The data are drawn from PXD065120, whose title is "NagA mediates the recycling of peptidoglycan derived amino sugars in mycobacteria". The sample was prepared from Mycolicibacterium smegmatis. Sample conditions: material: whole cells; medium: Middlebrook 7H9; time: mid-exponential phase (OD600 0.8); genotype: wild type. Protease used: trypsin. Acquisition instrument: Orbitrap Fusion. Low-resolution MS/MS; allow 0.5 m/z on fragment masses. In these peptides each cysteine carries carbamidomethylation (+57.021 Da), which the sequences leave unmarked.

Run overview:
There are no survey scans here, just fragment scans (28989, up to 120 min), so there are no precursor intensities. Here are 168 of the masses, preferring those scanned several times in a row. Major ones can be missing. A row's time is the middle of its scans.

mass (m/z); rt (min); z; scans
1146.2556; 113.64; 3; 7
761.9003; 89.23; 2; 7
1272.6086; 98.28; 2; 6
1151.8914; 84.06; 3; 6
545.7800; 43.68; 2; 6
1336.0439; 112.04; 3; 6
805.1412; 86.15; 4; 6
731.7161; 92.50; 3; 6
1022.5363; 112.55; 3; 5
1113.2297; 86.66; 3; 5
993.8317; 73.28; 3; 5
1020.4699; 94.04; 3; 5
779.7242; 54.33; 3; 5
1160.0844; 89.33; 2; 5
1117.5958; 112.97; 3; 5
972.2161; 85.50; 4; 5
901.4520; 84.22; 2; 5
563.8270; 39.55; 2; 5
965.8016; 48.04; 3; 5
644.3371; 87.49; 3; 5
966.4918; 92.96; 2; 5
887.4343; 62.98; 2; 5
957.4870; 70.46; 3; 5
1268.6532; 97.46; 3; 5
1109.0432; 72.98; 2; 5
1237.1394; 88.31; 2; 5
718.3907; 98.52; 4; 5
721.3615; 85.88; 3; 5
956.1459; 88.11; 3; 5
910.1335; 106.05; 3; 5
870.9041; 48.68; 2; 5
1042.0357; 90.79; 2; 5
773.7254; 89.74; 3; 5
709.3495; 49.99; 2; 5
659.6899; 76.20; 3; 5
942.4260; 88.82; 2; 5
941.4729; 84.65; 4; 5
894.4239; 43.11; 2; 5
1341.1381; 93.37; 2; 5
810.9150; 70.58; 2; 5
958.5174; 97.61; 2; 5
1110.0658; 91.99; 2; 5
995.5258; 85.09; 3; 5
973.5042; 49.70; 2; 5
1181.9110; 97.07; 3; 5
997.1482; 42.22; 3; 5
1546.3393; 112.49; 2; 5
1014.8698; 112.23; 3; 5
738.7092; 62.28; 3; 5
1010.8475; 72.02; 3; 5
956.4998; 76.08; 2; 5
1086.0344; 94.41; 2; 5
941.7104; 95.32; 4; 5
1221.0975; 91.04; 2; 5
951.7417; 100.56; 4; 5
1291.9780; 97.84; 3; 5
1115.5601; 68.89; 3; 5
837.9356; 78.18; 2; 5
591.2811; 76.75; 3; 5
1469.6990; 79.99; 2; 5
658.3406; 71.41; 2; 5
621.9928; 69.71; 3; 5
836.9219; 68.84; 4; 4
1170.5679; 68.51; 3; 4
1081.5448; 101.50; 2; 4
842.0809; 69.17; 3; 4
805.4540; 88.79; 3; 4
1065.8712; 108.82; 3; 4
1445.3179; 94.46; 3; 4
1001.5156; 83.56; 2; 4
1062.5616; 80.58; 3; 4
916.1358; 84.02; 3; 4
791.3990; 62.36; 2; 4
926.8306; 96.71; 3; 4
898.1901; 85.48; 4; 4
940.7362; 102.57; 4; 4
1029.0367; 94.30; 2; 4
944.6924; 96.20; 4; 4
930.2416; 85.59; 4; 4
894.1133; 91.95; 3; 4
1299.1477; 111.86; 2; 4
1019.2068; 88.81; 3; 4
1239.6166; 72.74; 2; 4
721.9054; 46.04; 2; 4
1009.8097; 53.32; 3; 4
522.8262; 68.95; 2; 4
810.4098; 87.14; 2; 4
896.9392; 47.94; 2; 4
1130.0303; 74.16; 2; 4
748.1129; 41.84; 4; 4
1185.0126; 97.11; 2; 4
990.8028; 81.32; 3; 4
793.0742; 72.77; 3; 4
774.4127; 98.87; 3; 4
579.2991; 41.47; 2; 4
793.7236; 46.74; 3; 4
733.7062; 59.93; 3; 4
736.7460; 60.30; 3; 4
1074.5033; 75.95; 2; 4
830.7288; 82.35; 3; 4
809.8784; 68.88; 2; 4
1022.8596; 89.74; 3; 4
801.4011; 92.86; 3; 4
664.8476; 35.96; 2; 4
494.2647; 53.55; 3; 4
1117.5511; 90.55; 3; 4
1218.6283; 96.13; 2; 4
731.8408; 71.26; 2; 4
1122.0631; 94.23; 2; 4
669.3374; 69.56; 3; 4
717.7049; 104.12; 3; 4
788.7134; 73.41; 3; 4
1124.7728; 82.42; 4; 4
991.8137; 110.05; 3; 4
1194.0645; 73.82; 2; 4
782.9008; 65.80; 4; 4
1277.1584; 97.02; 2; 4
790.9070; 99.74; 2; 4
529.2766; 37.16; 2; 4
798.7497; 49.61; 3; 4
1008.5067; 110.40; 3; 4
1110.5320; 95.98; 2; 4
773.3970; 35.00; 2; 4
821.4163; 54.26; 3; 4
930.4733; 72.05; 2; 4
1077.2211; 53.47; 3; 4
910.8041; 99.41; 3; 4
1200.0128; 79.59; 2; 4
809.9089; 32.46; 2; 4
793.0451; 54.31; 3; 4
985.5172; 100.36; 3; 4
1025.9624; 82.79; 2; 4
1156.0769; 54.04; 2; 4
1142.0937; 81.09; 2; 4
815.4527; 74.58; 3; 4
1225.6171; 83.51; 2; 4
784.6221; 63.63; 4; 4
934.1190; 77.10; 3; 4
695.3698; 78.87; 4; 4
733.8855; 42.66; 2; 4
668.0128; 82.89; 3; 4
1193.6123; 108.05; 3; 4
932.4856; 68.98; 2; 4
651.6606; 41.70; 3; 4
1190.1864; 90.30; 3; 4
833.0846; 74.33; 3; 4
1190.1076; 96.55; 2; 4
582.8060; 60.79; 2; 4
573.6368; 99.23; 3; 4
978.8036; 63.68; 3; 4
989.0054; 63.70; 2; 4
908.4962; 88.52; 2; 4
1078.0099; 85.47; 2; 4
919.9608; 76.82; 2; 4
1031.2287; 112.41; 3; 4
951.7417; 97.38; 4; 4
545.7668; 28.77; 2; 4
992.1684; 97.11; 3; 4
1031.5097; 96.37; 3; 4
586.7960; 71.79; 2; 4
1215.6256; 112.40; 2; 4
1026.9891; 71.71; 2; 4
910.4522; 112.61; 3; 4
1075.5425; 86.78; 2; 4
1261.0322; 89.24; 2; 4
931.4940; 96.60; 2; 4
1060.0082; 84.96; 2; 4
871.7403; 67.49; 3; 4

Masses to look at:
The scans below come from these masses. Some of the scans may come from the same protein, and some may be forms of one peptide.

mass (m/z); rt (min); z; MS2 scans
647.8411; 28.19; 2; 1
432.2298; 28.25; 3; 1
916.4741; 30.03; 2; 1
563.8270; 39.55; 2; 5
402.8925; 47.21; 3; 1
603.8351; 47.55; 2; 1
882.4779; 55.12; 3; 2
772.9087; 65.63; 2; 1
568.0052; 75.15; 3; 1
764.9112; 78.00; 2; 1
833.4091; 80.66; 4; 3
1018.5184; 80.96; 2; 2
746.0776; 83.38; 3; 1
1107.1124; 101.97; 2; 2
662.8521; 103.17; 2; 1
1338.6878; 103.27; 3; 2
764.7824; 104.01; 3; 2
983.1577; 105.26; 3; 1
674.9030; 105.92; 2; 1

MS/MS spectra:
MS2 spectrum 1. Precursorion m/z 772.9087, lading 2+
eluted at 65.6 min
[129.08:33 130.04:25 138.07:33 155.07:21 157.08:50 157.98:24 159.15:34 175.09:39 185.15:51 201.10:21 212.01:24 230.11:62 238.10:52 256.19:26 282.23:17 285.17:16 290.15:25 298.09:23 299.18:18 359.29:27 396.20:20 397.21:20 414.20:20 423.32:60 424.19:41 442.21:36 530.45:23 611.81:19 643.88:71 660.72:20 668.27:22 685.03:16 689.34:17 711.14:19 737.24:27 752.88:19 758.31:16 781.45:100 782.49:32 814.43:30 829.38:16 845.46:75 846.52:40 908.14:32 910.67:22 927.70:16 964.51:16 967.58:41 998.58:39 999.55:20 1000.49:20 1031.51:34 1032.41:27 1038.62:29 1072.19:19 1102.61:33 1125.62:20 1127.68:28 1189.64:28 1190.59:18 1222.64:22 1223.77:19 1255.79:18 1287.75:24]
Assigned peaks: y1+ (175.09) | y4+ (530.45) | y7+ (814.43) | y8+ (927.70) | y9+ (998.58) | y10+ (1127.68) | y11+ (1255.79) | b3+ (290.15) | b8+ (845.46) | y1-H2O+ (157.08) | b2-H2O+ (201.10) | b8+ iso1 (846.52) | y9+ iso1 (999.55)
Best match: AM[Oxidation]AQEAINAVLIER (confidence 99%)

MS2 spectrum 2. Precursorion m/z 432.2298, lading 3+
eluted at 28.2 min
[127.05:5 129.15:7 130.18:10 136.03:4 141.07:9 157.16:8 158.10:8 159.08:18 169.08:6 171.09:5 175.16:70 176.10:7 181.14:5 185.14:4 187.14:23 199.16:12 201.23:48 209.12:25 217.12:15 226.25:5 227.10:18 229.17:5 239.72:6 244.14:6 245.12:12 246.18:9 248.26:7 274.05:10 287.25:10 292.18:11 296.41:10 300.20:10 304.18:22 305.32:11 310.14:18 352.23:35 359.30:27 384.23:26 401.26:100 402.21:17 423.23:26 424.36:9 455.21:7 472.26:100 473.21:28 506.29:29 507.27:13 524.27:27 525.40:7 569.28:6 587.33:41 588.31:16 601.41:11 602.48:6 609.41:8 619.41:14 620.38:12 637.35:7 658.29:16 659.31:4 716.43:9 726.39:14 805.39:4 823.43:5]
Assigned peaks: y1+ (175.16) | y2+ (304.18) | y3+ (401.26) | y3++ (201.23) | y4+ (472.26) | y5+ (587.33) | y6+ (658.29) | b3+ (352.23) | b4+ (423.23) | b5+ (524.27) | b6+ (637.35) | b8+ (823.43) | y1-H2O+ (157.16) | y3-NH3+ (384.23) | y4-NH3+ (455.21) | y5-H2O+ (569.28) | b5-H2O+ (506.29) | b6-H2O+ (619.41) | b8-H2O+ (805.39) | a2+ (187.14) | y3+ iso1 (402.21) | b4+ iso1 (424.36) | y4+ iso1 (473.21) | b5-H2O+ iso1 (507.27) | b5+ iso1 (525.40) | y5+ iso1 (588.31) | y6+ iso1 (659.31)
Best match: TLHATLADAPER (confidence 99%)

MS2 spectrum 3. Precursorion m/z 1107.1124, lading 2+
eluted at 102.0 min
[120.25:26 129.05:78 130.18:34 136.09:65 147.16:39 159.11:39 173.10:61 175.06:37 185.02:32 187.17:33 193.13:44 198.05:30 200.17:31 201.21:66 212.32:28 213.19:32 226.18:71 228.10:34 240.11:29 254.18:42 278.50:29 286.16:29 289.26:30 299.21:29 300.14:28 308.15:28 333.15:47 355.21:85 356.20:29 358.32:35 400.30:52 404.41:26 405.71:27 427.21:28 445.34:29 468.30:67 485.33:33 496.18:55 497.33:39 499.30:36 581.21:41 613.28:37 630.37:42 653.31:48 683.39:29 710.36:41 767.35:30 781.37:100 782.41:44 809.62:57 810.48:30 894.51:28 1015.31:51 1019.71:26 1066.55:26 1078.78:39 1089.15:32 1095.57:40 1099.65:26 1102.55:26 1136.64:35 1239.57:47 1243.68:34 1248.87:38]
Assigned peaks: y1+ (147.16) | y3+ (289.26) | y4+ (404.41) | y12+ (1248.87) | y15++ (781.37) | y19++ (1015.31) | b2+ (185.02) | y1-H2O+ (129.05) | y2-H2O+ (200.17) | a3+ (254.18) | y10+ or b10+ (1078.78)
Best match: LAPQELLAELGPHVEVIDAAK (confidence 90%)

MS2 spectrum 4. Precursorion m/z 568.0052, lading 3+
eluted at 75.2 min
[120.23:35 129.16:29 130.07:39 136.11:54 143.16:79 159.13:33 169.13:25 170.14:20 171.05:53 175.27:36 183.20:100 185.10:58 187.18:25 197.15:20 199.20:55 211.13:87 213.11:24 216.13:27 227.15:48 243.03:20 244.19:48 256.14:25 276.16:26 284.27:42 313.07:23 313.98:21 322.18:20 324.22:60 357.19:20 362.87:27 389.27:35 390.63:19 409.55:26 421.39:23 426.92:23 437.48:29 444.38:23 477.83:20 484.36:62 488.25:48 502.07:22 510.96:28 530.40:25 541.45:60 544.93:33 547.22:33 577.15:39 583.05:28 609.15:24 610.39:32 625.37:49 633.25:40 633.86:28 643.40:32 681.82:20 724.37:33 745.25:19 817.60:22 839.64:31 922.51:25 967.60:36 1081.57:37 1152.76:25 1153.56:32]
Assigned peaks: y1+ (175.27) | y2+ (276.16) | y3+ (389.27) | y4+ (488.25) | y5+ (625.37) | y6+ (724.37) | y6++ (362.87) | y7+ (839.64) | y9+ (967.60) | y9++ (484.36) | y10+ (1081.57) | y10++ (541.45) | y11++ (577.15) | y12++ (633.25) | b2+ (211.13) | b3+ (324.22) | a2+ (183.20) | b11-H2O++ or y15+++ (530.40)
Best match: LPLLLANGADVHVITR (confidence 99%)

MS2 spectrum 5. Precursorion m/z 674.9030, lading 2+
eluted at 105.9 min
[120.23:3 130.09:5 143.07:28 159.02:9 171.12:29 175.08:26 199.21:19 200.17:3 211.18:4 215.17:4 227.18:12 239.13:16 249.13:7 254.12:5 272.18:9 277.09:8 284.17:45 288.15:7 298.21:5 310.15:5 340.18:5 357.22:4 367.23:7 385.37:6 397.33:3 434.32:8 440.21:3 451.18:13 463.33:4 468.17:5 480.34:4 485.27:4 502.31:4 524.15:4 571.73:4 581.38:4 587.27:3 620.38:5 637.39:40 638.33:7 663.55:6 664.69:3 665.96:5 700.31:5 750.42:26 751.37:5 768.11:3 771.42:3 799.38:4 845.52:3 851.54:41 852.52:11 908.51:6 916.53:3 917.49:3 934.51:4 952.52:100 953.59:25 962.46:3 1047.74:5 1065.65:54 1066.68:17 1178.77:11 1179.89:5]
Assigned peaks: y1+ (175.08) | y2+ (288.15) | y3+ (451.18) | y4+ (637.39) | y5+ (750.42) | y6+ (851.54) | y7+ (952.52) | y8+ (1065.65) | y9+ (1178.77) | b2+ (171.12) | b3+ (284.17) | b4+ (397.33) | y3-NH3+ (434.32) | y4-NH3+ (620.38) | y7-H2O+ (934.51) | b5-H2O+ (480.34) | b6-H2O+ (581.38) | a2+ (143.07) | parent-H2O++ (665.96) | immonium W (159.02) | y4+ iso1 (638.33) | y5+ iso1 (751.37) | y6+ iso1 (852.52) | y7+ iso1 (953.59) | y8+ iso1 (1066.68) | y9+ iso1 (1179.89)
Best match: GLLLTTLWYIR (confidence 99%)

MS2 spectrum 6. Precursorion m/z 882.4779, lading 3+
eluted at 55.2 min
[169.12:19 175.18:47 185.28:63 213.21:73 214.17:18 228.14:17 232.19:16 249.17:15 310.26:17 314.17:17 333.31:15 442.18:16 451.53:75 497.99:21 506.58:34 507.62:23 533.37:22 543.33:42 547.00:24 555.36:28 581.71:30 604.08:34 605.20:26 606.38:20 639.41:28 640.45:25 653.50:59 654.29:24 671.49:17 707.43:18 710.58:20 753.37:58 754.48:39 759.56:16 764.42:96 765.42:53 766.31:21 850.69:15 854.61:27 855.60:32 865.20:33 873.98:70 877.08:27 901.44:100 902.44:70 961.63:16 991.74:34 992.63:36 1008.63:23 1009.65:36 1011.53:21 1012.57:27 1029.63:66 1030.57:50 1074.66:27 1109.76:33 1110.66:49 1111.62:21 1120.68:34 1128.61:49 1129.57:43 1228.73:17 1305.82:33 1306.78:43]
Assigned peaks: y1+ (175.18) | y5+ (606.38) | y6+ (707.43) | y7+ (764.42) | y8+ (901.44) | y9+ (1029.63) | y10+ (1128.61) | y15+++ (547.00) | y16++ (877.08) | b2+ (213.21) | b4++ (228.14) | b10+ (1008.63) | b11+ (1109.76) | b11++ (555.36) | b12++ (604.08) | b13+ (1305.82) | b13++ (653.50) | b15++ (759.56) | a2+ (185.28) | y9-H2O+ or b20-H2O++ (1011.53) | y7+ iso1 (765.42) | y8+ iso1 (902.44) | y9+ iso1 (1030.57) | y10+ iso1 (1129.57)
Best match: VLLEGGRPADTPVLVVQHGTTMAQR (confidence 99%)

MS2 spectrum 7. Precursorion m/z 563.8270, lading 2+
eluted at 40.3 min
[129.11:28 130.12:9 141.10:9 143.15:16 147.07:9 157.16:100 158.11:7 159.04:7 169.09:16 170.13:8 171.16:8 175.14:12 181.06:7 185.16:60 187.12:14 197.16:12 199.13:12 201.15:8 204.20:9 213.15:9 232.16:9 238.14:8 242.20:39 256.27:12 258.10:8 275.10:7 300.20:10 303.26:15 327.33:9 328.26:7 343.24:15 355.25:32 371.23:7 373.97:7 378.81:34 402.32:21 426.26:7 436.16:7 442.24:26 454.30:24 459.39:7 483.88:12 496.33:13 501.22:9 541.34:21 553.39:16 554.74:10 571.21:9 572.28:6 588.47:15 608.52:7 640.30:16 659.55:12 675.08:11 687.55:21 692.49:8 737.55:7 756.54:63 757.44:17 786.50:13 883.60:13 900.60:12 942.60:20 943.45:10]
Assigned peaks: y1+ (147.07) | y2+ (275.10) | y4+ (459.39) | y5+ (588.47) | y6+ (687.55) | y7+ (786.50) | y8+ (883.60) | b2+ (143.15) | y3-NH3+ (371.23) | y8++ or y4-NH3+ (442.24) | parent-H2O++ (554.74)
Best match: AATPVVEALQK (confidence 90%) or ALGEPSAVVVGK (confidence 5%)

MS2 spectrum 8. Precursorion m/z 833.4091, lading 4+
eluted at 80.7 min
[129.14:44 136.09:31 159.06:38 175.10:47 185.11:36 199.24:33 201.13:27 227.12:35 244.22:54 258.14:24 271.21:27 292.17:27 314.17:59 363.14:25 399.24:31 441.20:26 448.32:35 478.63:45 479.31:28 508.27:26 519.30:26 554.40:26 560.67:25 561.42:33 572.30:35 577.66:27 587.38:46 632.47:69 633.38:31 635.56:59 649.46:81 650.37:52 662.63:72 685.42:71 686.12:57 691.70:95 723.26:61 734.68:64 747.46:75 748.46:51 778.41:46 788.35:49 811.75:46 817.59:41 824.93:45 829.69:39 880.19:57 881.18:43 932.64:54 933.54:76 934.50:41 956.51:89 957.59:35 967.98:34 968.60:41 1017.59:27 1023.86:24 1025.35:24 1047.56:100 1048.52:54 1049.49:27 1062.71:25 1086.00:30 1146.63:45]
Assigned peaks: y1+ (175.10) | y4+ (448.32) | y5+ (561.42) | y6+ (632.47) | y7+ (747.46) | y8+ (933.54) | y9+ (1047.56) | y10+ (1146.63) | y17++ (932.64) | y18++ (967.98) | y19++ (1017.59) | b5+ (572.30) | b12++ (649.46) | b16++ (811.75) | b17++ (880.19) | b20+++ (691.70) | y20++ or y30-H2O+++ (1086.00) | immonium W (159.06) | y6+ iso1 (633.38) | y8+ iso1 (934.50) | y9+ iso1 (1048.52)
Best match: GM[Oxidation]THEFVVVSGHVAPGHPESLVNWDALAAMR (confidence 99%)

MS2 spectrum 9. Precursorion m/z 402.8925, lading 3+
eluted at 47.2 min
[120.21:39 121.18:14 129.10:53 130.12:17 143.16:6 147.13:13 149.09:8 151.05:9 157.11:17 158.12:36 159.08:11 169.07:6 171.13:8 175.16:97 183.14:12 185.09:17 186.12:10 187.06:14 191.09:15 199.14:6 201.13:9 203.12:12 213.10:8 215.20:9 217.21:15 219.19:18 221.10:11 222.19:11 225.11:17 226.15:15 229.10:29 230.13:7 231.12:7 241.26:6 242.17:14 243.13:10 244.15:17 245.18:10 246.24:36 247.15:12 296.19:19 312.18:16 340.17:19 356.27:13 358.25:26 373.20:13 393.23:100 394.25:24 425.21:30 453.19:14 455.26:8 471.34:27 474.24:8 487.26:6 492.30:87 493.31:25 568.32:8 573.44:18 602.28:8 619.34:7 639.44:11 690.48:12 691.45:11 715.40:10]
Assigned peaks: y1+ (175.16) | y2+ (246.24) | y3+ (393.23) | y4+ (492.30) | y5+ (639.44) | b2+ (242.17) | b4+ (356.27) | b5+ (471.34) | b6+ (568.32) | b7+ (715.40) | b7++ (358.25) | y1-H2O+ (157.11) | y1-NH3+ (158.12) | immonium F (120.21) | y3+ iso1 (394.25) | y4+ iso1 (493.31)
Best match: LKGGDPFVFAR (confidence 99%)

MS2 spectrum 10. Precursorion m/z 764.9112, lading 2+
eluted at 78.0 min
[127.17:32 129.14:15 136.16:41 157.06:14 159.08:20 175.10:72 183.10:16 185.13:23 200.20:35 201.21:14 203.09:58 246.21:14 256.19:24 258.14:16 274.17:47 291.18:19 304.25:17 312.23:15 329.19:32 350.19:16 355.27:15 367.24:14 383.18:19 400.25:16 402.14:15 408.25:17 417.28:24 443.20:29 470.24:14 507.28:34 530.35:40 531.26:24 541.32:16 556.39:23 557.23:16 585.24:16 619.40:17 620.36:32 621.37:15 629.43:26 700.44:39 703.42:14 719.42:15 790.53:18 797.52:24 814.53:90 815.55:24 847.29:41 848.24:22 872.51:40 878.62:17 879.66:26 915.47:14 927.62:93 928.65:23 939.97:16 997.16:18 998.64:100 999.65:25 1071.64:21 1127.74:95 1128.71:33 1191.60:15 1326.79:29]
Compared with scan 1, the neutral mass is about 15.99 Da lighter. Recurring here: that scan's y4+, y7+, y8+, y9+ and y10+. Shifted by that mass: that scan's b3+ to 274.17.
Assigned peaks: y2+ (304.25) | y3+ (417.28) | y4+ (530.35) | y5+ (629.43) | y6+ (700.44) | y7+ (814.53) | y8+ (927.62) | y9+ (998.64) | y10+ (1127.74) | y12+ (1326.79) | b2+ (203.09) | b3+ (274.17) | b4+ (402.14) | b5+ (531.26) | y1-H2O+ (157.06) | y3-NH3+ (400.25) | y7-NH3+ (797.52) | b2-H2O+ (185.13) | b3-H2O+ (256.19) | b6-NH3+ (585.24) | a3+ (246.21) | a2+ or y1+ (175.10) | y7+ iso1 (815.55) | y8+ iso1 (928.65) | y9+ iso1 (999.65) | y10+ iso1 (1128.71)
Best match: AMAQEAINAVLIER (confidence 99%)

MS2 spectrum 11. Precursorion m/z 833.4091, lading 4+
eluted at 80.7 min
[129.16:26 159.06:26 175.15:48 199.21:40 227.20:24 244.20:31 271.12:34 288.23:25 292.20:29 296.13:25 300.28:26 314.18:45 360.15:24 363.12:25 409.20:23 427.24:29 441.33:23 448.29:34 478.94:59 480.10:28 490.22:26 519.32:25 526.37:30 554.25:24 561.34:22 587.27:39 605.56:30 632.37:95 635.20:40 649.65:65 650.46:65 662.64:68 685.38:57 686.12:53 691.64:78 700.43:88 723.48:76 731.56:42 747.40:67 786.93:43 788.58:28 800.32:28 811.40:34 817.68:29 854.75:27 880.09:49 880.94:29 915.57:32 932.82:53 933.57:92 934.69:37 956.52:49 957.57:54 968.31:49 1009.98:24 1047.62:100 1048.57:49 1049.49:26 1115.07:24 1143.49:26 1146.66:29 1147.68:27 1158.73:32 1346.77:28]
The same precursor as scan 8 and at about the same time. Shared peaks include that scan's y5+, y6+, y7+, y8+, y9+, y10+, y17++ and y18++.
Assigned peaks: y1+ (175.15) | y4+ (448.29) | y5+ (561.34) | y6+ (632.37) | y7+ (747.40) | y8+ (933.57) | y9+ (1047.62) | y10+ (1146.66) | y12+ (1346.77) | y14++ (786.93) | y17++ (932.82) | y18++ (968.31) | b16++ (811.40) | b17++ (880.09) | b17+++ (587.27) | b19+++ (662.64) | b20+++ (691.64) | b5-H2O+ (554.25) | b11-NH3+ (1143.49) | y2-H2O+ or b3-H2O+ (288.23) | y3-NH3+ or b6++ (360.15) | b7-H2O+ or b23+++ (800.32) | immonium W (159.06) | y8+ iso1 (934.69) | y9+ iso1 (1048.57)
Best match: GM[Oxidation]THEFVVVSGHVAPGHPESLVNWDALAAMR (confidence 99%)

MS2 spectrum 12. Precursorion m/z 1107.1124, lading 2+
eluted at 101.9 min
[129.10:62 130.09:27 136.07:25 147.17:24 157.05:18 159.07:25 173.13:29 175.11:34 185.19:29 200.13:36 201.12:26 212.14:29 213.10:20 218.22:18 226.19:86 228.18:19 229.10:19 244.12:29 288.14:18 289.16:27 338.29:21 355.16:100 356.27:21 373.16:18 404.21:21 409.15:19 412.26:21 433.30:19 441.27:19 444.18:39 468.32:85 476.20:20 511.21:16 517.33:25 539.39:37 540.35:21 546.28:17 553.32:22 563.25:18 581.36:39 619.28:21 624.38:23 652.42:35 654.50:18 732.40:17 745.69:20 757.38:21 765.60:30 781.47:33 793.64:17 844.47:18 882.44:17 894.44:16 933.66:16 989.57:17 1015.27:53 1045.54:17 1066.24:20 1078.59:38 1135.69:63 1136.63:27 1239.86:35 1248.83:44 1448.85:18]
The same precursor as scan 3 and at about the same time. Recurring here: that scan's b2+, y1+, y3+, y4+, y12+, y15++ and y19++.
Assigned peaks: y1+ (147.17) | y2+ (218.22) | y3+ (289.16) | y4+ (404.21) | y5+ (517.33) | y7+ (745.69) | y8+ (844.47) | y10+ (1078.59) | y11+ (1135.69) | y12+ (1248.83) | y14+ (1448.85) | y15++ (781.47) | y19++ (1015.27) | b2+ (185.19) | b5+ (539.39) | b6+ (652.42) | b7+ (765.60) | y1-H2O+ (129.10) | y2-H2O+ (200.13) | a2+ (157.05) | a5+ (511.21) | a6+ (624.38) | y11+ iso1 (1136.63)
Best match: LAPQELLAELGPHVEVIDAAK (confidence 99%)

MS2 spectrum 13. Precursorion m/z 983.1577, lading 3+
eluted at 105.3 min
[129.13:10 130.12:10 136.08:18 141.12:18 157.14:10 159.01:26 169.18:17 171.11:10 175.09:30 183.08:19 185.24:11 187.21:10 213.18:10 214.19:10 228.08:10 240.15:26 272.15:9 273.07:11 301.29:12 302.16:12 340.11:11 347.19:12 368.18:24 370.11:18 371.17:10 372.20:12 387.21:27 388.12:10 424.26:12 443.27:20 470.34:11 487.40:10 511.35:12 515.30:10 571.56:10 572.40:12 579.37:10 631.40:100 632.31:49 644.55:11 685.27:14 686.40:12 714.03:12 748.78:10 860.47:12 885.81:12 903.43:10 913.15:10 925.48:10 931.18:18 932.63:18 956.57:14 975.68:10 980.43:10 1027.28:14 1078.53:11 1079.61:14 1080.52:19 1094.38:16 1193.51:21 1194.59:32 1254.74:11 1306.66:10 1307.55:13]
Assigned peaks: y1+ (175.09) | y3+ (387.21) | y5+ (631.40) | y7+ (860.47) | y9+ (1078.53) | y10+ (1193.51) | y11+ (1306.66) | b3+ (228.08) | b10+ (903.43) | y2-H2O+ (272.15) | y2-NH3+ (273.07) | b6-H2O+ (515.30) | b11-H2O+ (956.57) | a2+ (129.13) | a4+ (347.19) | b2+ or y1-H2O+ (157.14) | y5+ iso1 (632.31)
Best match: VGAFGTGLVTAVSNPAAQIDFANDPFPDR (confidence 90%)

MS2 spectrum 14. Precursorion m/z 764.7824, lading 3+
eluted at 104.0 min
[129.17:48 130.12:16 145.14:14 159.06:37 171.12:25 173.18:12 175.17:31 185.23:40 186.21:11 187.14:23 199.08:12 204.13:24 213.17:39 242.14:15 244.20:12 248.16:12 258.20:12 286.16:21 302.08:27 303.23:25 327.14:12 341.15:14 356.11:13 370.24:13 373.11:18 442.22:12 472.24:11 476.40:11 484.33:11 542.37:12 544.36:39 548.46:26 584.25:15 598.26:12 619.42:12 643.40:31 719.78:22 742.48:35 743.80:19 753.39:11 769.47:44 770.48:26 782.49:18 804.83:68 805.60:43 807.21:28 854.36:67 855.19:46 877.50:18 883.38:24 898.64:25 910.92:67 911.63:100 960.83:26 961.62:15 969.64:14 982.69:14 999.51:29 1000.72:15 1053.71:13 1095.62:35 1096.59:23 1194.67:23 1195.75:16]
Assigned peaks: y2+ (204.13) | y3+ (303.23) | y5++ (244.20) | y6+ (544.36) | y7+ (643.40) | y8+ (742.48) | y10+ (898.64) | y11+ (999.51) | b2+ (213.17) | b6+ (619.42) | b7+ (782.49) | b10+ (1095.62) | b10++ (548.46) | b11+ (1194.67) | y1-H2O+ (129.17) | y2-NH3+ (187.14) | y3-NH3+ (286.16) | a2+ (185.23) | b10+ iso1 (1096.59) | b11+ iso1 (1195.75)
Best match: LVLGVHYPTDVVTGVVVGALVGK (confidence 99%)

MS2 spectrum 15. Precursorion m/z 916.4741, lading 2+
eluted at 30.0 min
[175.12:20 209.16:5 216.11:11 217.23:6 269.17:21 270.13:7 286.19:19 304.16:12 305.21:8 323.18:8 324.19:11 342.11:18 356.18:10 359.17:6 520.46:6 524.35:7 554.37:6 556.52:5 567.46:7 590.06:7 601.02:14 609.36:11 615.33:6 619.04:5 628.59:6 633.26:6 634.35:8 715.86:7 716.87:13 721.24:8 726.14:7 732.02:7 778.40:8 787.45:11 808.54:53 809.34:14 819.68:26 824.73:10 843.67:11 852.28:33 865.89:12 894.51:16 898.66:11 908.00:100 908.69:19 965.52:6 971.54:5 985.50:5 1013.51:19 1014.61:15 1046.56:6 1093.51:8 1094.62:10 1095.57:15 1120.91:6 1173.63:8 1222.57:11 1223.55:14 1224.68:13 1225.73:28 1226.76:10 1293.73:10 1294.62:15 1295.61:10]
Assigned peaks: y1+ (175.12) | y3+ (359.17) | y10+ (1013.51) | y12+ (1225.73) | y16++ (852.28) | b2+ (286.19) | y3-NH3+ (342.11) | b2-NH3+ (269.17) | b9-H2O+ (985.50) | y10+ iso1 (1014.61) | y12+ iso1 (1226.76)
Best match: ERPSHPDIAVNVGTPSR (confidence 75%)

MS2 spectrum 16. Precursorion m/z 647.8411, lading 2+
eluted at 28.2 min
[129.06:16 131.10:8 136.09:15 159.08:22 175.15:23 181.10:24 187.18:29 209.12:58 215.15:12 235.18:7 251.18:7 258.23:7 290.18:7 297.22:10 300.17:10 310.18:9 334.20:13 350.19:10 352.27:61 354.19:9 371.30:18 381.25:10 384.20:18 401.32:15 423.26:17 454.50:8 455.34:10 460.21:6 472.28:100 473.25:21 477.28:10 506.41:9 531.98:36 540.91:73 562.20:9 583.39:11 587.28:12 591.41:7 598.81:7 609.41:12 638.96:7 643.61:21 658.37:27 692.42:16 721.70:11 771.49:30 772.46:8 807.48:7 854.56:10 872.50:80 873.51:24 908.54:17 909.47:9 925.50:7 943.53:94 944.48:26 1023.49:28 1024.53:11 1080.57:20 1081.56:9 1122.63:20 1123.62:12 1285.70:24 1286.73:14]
Same neutral mass as scan 2, at another charge and at about the same time. The peaks in common include that scan's b3+, b4+, y1+, y3+, y4+, y5+ and y6+.
Assigned peaks: y1+ (175.15) | y3+ (401.32) | y4+ (472.28) | y5+ (587.28) | y6+ (658.37) | y7+ (771.49) | y8+ (872.50) | y9+ (943.53) | y10+ (1080.57) | y10++ (540.91) | b2+ (215.15) | b3+ (352.27) | b4+ (423.26) | y3-NH3+ (384.20) | y4-NH3+ (455.34) | y9-H2O+ (925.50) | y10-H2O++ (531.98) | b3-H2O+ (334.20) | b5-H2O+ (506.41) | a2+ (187.18) | a6+ (609.41) | parent-H2O++ (638.96) | y4+ iso1 (473.25) | y7+ iso1 (772.46) | y8+ iso1 (873.51) | y9+ iso1 (944.48) | y10+ iso1 (1081.56)
Best match: TLHATLADAPER (confidence 99%)

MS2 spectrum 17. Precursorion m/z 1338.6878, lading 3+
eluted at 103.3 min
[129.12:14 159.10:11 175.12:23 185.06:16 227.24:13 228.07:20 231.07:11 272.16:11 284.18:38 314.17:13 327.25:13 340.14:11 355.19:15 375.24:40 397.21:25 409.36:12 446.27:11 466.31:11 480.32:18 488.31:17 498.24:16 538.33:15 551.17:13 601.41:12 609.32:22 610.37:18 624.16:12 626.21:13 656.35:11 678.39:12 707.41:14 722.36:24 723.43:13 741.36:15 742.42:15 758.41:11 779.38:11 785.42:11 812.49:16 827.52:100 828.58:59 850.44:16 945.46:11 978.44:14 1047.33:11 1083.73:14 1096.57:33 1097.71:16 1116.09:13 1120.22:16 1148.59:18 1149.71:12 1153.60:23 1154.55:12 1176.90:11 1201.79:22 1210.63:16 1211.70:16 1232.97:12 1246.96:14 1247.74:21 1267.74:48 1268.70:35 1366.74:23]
Assigned peaks: y1+ (175.12) | y3+ (375.24) | y4+ (488.31) | y5+ (601.41) | y7+ (827.52) | y10+ (1096.57) | y11+ (1153.60) | y12+ (1210.63) | y13+ (1267.74) | y14+ (1366.74) | y25++ (1211.70) | b2+ (159.10) | b3+ (272.16) | b4+ (409.36) | b5+ (538.33) | b6+ (609.32) | b7+ (722.36) | b8+ (850.44) | b9+ (978.44) | b11+ (1148.59) | b12+ (1247.74) | b7+ iso1 (723.43) | y7+ iso1 (828.58) | b11+ iso1 (1149.71) | y13+ iso1 (1268.70)
Best match: SAIHEALQQGLVTEDMPGELTSGVALVGGGPGDPELITVR (confidence 99%)

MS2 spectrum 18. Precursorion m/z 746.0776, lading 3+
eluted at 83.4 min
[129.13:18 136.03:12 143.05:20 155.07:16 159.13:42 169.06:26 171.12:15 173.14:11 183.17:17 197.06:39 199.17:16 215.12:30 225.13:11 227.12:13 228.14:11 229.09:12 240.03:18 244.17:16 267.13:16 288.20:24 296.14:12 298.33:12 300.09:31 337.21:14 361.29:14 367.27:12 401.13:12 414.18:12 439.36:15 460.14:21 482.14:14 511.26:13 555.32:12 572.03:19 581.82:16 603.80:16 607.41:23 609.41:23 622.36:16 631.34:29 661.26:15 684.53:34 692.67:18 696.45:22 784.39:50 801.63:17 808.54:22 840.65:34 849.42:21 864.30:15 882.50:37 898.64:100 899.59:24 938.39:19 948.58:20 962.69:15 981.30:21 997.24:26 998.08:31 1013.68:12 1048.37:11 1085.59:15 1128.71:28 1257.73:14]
Assigned peaks: y2+ (288.20) | y5+ (631.34) | y7+ (801.63) | y8+ (898.64) | y9+ (1013.68) | y10+ (1128.71) | y15++ (849.42) | y17++ (948.58) | y18++ (997.24) | b2+ (143.05) | b3+ (244.17) | b11++ (555.32) | y15-H2O++ (840.65) | y8+ iso1 (899.59)
Best match: AATPVVEALQKDDPGITLELR (confidence 99%)

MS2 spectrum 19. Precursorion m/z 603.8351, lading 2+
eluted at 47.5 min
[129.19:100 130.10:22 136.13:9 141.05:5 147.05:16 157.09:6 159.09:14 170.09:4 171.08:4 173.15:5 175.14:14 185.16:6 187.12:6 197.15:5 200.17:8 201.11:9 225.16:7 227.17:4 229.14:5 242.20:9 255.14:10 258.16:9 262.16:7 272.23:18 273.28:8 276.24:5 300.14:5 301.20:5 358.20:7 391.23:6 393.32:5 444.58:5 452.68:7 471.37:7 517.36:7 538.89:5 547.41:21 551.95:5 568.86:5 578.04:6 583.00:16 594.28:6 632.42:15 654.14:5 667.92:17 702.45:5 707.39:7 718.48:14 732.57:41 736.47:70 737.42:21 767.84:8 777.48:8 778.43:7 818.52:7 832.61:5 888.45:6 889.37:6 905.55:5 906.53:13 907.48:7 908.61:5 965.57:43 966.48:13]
Same neutral mass as scan 9, in a different charge state and at about the same time. Recurring here: scan 9's b2+, b5+, y1+ and y3+.
Assigned peaks: y1+ (175.14) | y3+ (393.32) | y6+ (736.47) | y9+ (965.57) | y10++ (547.41) | b2+ (242.20) | b5+ (471.37) | y1-H2O+ (157.09) | y2-NH3+ (229.14) | b2-NH3+ (225.16) | y6+ iso1 (737.42) | y9+ iso1 (966.48)
Best match: LKGGDPFVFAR (confidence 99%)

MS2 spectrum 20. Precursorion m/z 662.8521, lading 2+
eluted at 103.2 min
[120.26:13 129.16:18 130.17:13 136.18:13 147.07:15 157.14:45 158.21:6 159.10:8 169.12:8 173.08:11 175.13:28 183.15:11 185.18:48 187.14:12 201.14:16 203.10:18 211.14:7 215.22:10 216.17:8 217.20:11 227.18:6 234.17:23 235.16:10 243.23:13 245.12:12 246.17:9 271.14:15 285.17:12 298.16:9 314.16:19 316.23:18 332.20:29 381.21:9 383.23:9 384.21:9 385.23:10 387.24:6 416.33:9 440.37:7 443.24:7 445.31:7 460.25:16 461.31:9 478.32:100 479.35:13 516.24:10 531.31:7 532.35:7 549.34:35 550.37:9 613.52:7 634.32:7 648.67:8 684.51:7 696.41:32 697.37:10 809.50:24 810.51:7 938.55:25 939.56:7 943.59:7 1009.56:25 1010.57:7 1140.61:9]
Assigned peaks: y1+ (147.07) | y2+ (234.17) | y3+ (381.21) | y4+ (478.32) | y5+ (549.34) | y6+ (696.41) | y7+ (809.50) | y8+ (938.55) | y9+ (1009.56) | y10+ (1140.61) | b2+ (185.18) | b3+ (316.23) | b4+ (387.24) | b5+ (516.24) | y1-H2O+ (129.16) | y2-NH3+ (217.20) | y4-H2O+ (460.25) | y5-H2O+ (531.31) | b3-H2O+ (298.16) | a2+ (157.14) | immonium F (120.26) | y4+ iso1 (479.35) | y5+ iso1 (550.37) | y6+ iso1 (697.37) | y7+ iso1 (810.51) | y8+ iso1 (939.56) | y9+ iso1 (1010.57)
Best match: LAMAELFAPFSK (confidence 99%)

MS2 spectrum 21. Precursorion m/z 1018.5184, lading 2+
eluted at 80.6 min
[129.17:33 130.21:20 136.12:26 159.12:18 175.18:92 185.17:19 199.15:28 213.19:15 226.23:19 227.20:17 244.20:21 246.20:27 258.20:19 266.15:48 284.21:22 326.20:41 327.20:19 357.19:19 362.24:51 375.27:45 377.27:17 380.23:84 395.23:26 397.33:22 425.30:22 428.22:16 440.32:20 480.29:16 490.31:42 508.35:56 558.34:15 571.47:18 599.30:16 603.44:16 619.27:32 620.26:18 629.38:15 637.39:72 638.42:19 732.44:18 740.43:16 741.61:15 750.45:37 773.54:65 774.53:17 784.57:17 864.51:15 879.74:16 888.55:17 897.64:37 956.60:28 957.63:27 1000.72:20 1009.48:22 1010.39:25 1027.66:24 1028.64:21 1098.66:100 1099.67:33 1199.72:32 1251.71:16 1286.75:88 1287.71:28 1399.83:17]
Assigned peaks: y1+ (175.18) | y2+ (246.20) | y3+ (375.27) | y4+ (490.31) | y5+ (603.44) | y7+ (773.54) | y8+ (888.55) | y10+ (1098.66) | y11+ (1199.72) | y12+ (1286.75) | y13+ (1399.83) | y16++ (897.64) | b3+ (380.23) | b4+ (508.35) | b5+ (637.39) | b6+ (750.45) | y3-H2O+ (357.19) | b2-NH3+ (226.23) | b3-H2O+ (362.24) | b5-H2O+ (619.27) | b6-H2O+ (732.44) | a4+ (480.29) | parent-H2O++ (1009.48) | b5+ iso1 (638.42) | y7+ iso1 (774.53) | y10+ iso1 (1099.67) | y12+ iso1 (1287.71)
Best match: ELHQEISTPLDAVIDEAR (confidence 99%)

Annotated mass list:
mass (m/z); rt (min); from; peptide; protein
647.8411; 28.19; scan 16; TLHATLADAPER; cysG
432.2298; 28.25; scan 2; TLHATLADAPER; cysG
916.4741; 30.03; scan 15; ERPSHPDIAVNVGTPSR (uncertain); MSMEG_6402, if the peptide is right
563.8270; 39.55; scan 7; AATPVVEALQK; cysG
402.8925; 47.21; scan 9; LKGGDPFVFAR; cysG
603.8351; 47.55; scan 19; LKGGDPFVFAR; cysG
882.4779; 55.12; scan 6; VLLEGGRPADTPVLVVQHGTTMAQR; cysG
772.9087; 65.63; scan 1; AM[Oxidation]AQEAINAVLIER; cysG
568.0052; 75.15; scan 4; LPLLLANGADVHVITR; cysG
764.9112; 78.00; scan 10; AMAQEAINAVLIER; cysG
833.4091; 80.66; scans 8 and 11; GM[Oxidation]THEFVVVSGHVAPGHPESLVNWDALAAMR; cysG
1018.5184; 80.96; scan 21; ELHQEISTPLDAVIDEAR; Mucin (I7GC30)
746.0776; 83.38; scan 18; AATPVVEALQKDDPGITLELR; cysG
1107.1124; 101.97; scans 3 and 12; LAPQELLAELGPHVEVIDAAK; cysG
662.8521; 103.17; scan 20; LAMAELFAPFSK; Acetyl-CoA acetyltransferase (I7FKH8)
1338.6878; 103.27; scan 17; SAIHEALQQGLVTEDMPGELTSGVALVGGGPGDPELITVR; cysG
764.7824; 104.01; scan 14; LVLGVHYPTDVVTGVVVGALVGK; MSMEG_6402
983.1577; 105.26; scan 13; VGAFGTGLVTAVSNPAAQIDFANDPFPDR; Thioesterase-like superfamily protein (I7FDQ0)
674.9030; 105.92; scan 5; GLLLTTLWYIR; CalR5 (I7FQ28)

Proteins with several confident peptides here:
- Scans 1, 2, 3, 4, 6, 7, 8, 9, 10, 11, 12, 16, 17, 18 and 19: 10 peptides of Multifunctional enzyme siroheme synthase Cysg (cysG, I7G8X9). These scans cover residues 30-66, 143-182, 198-218, 224-237, 247-257, 296-326 and 344-380 of its 402 residues.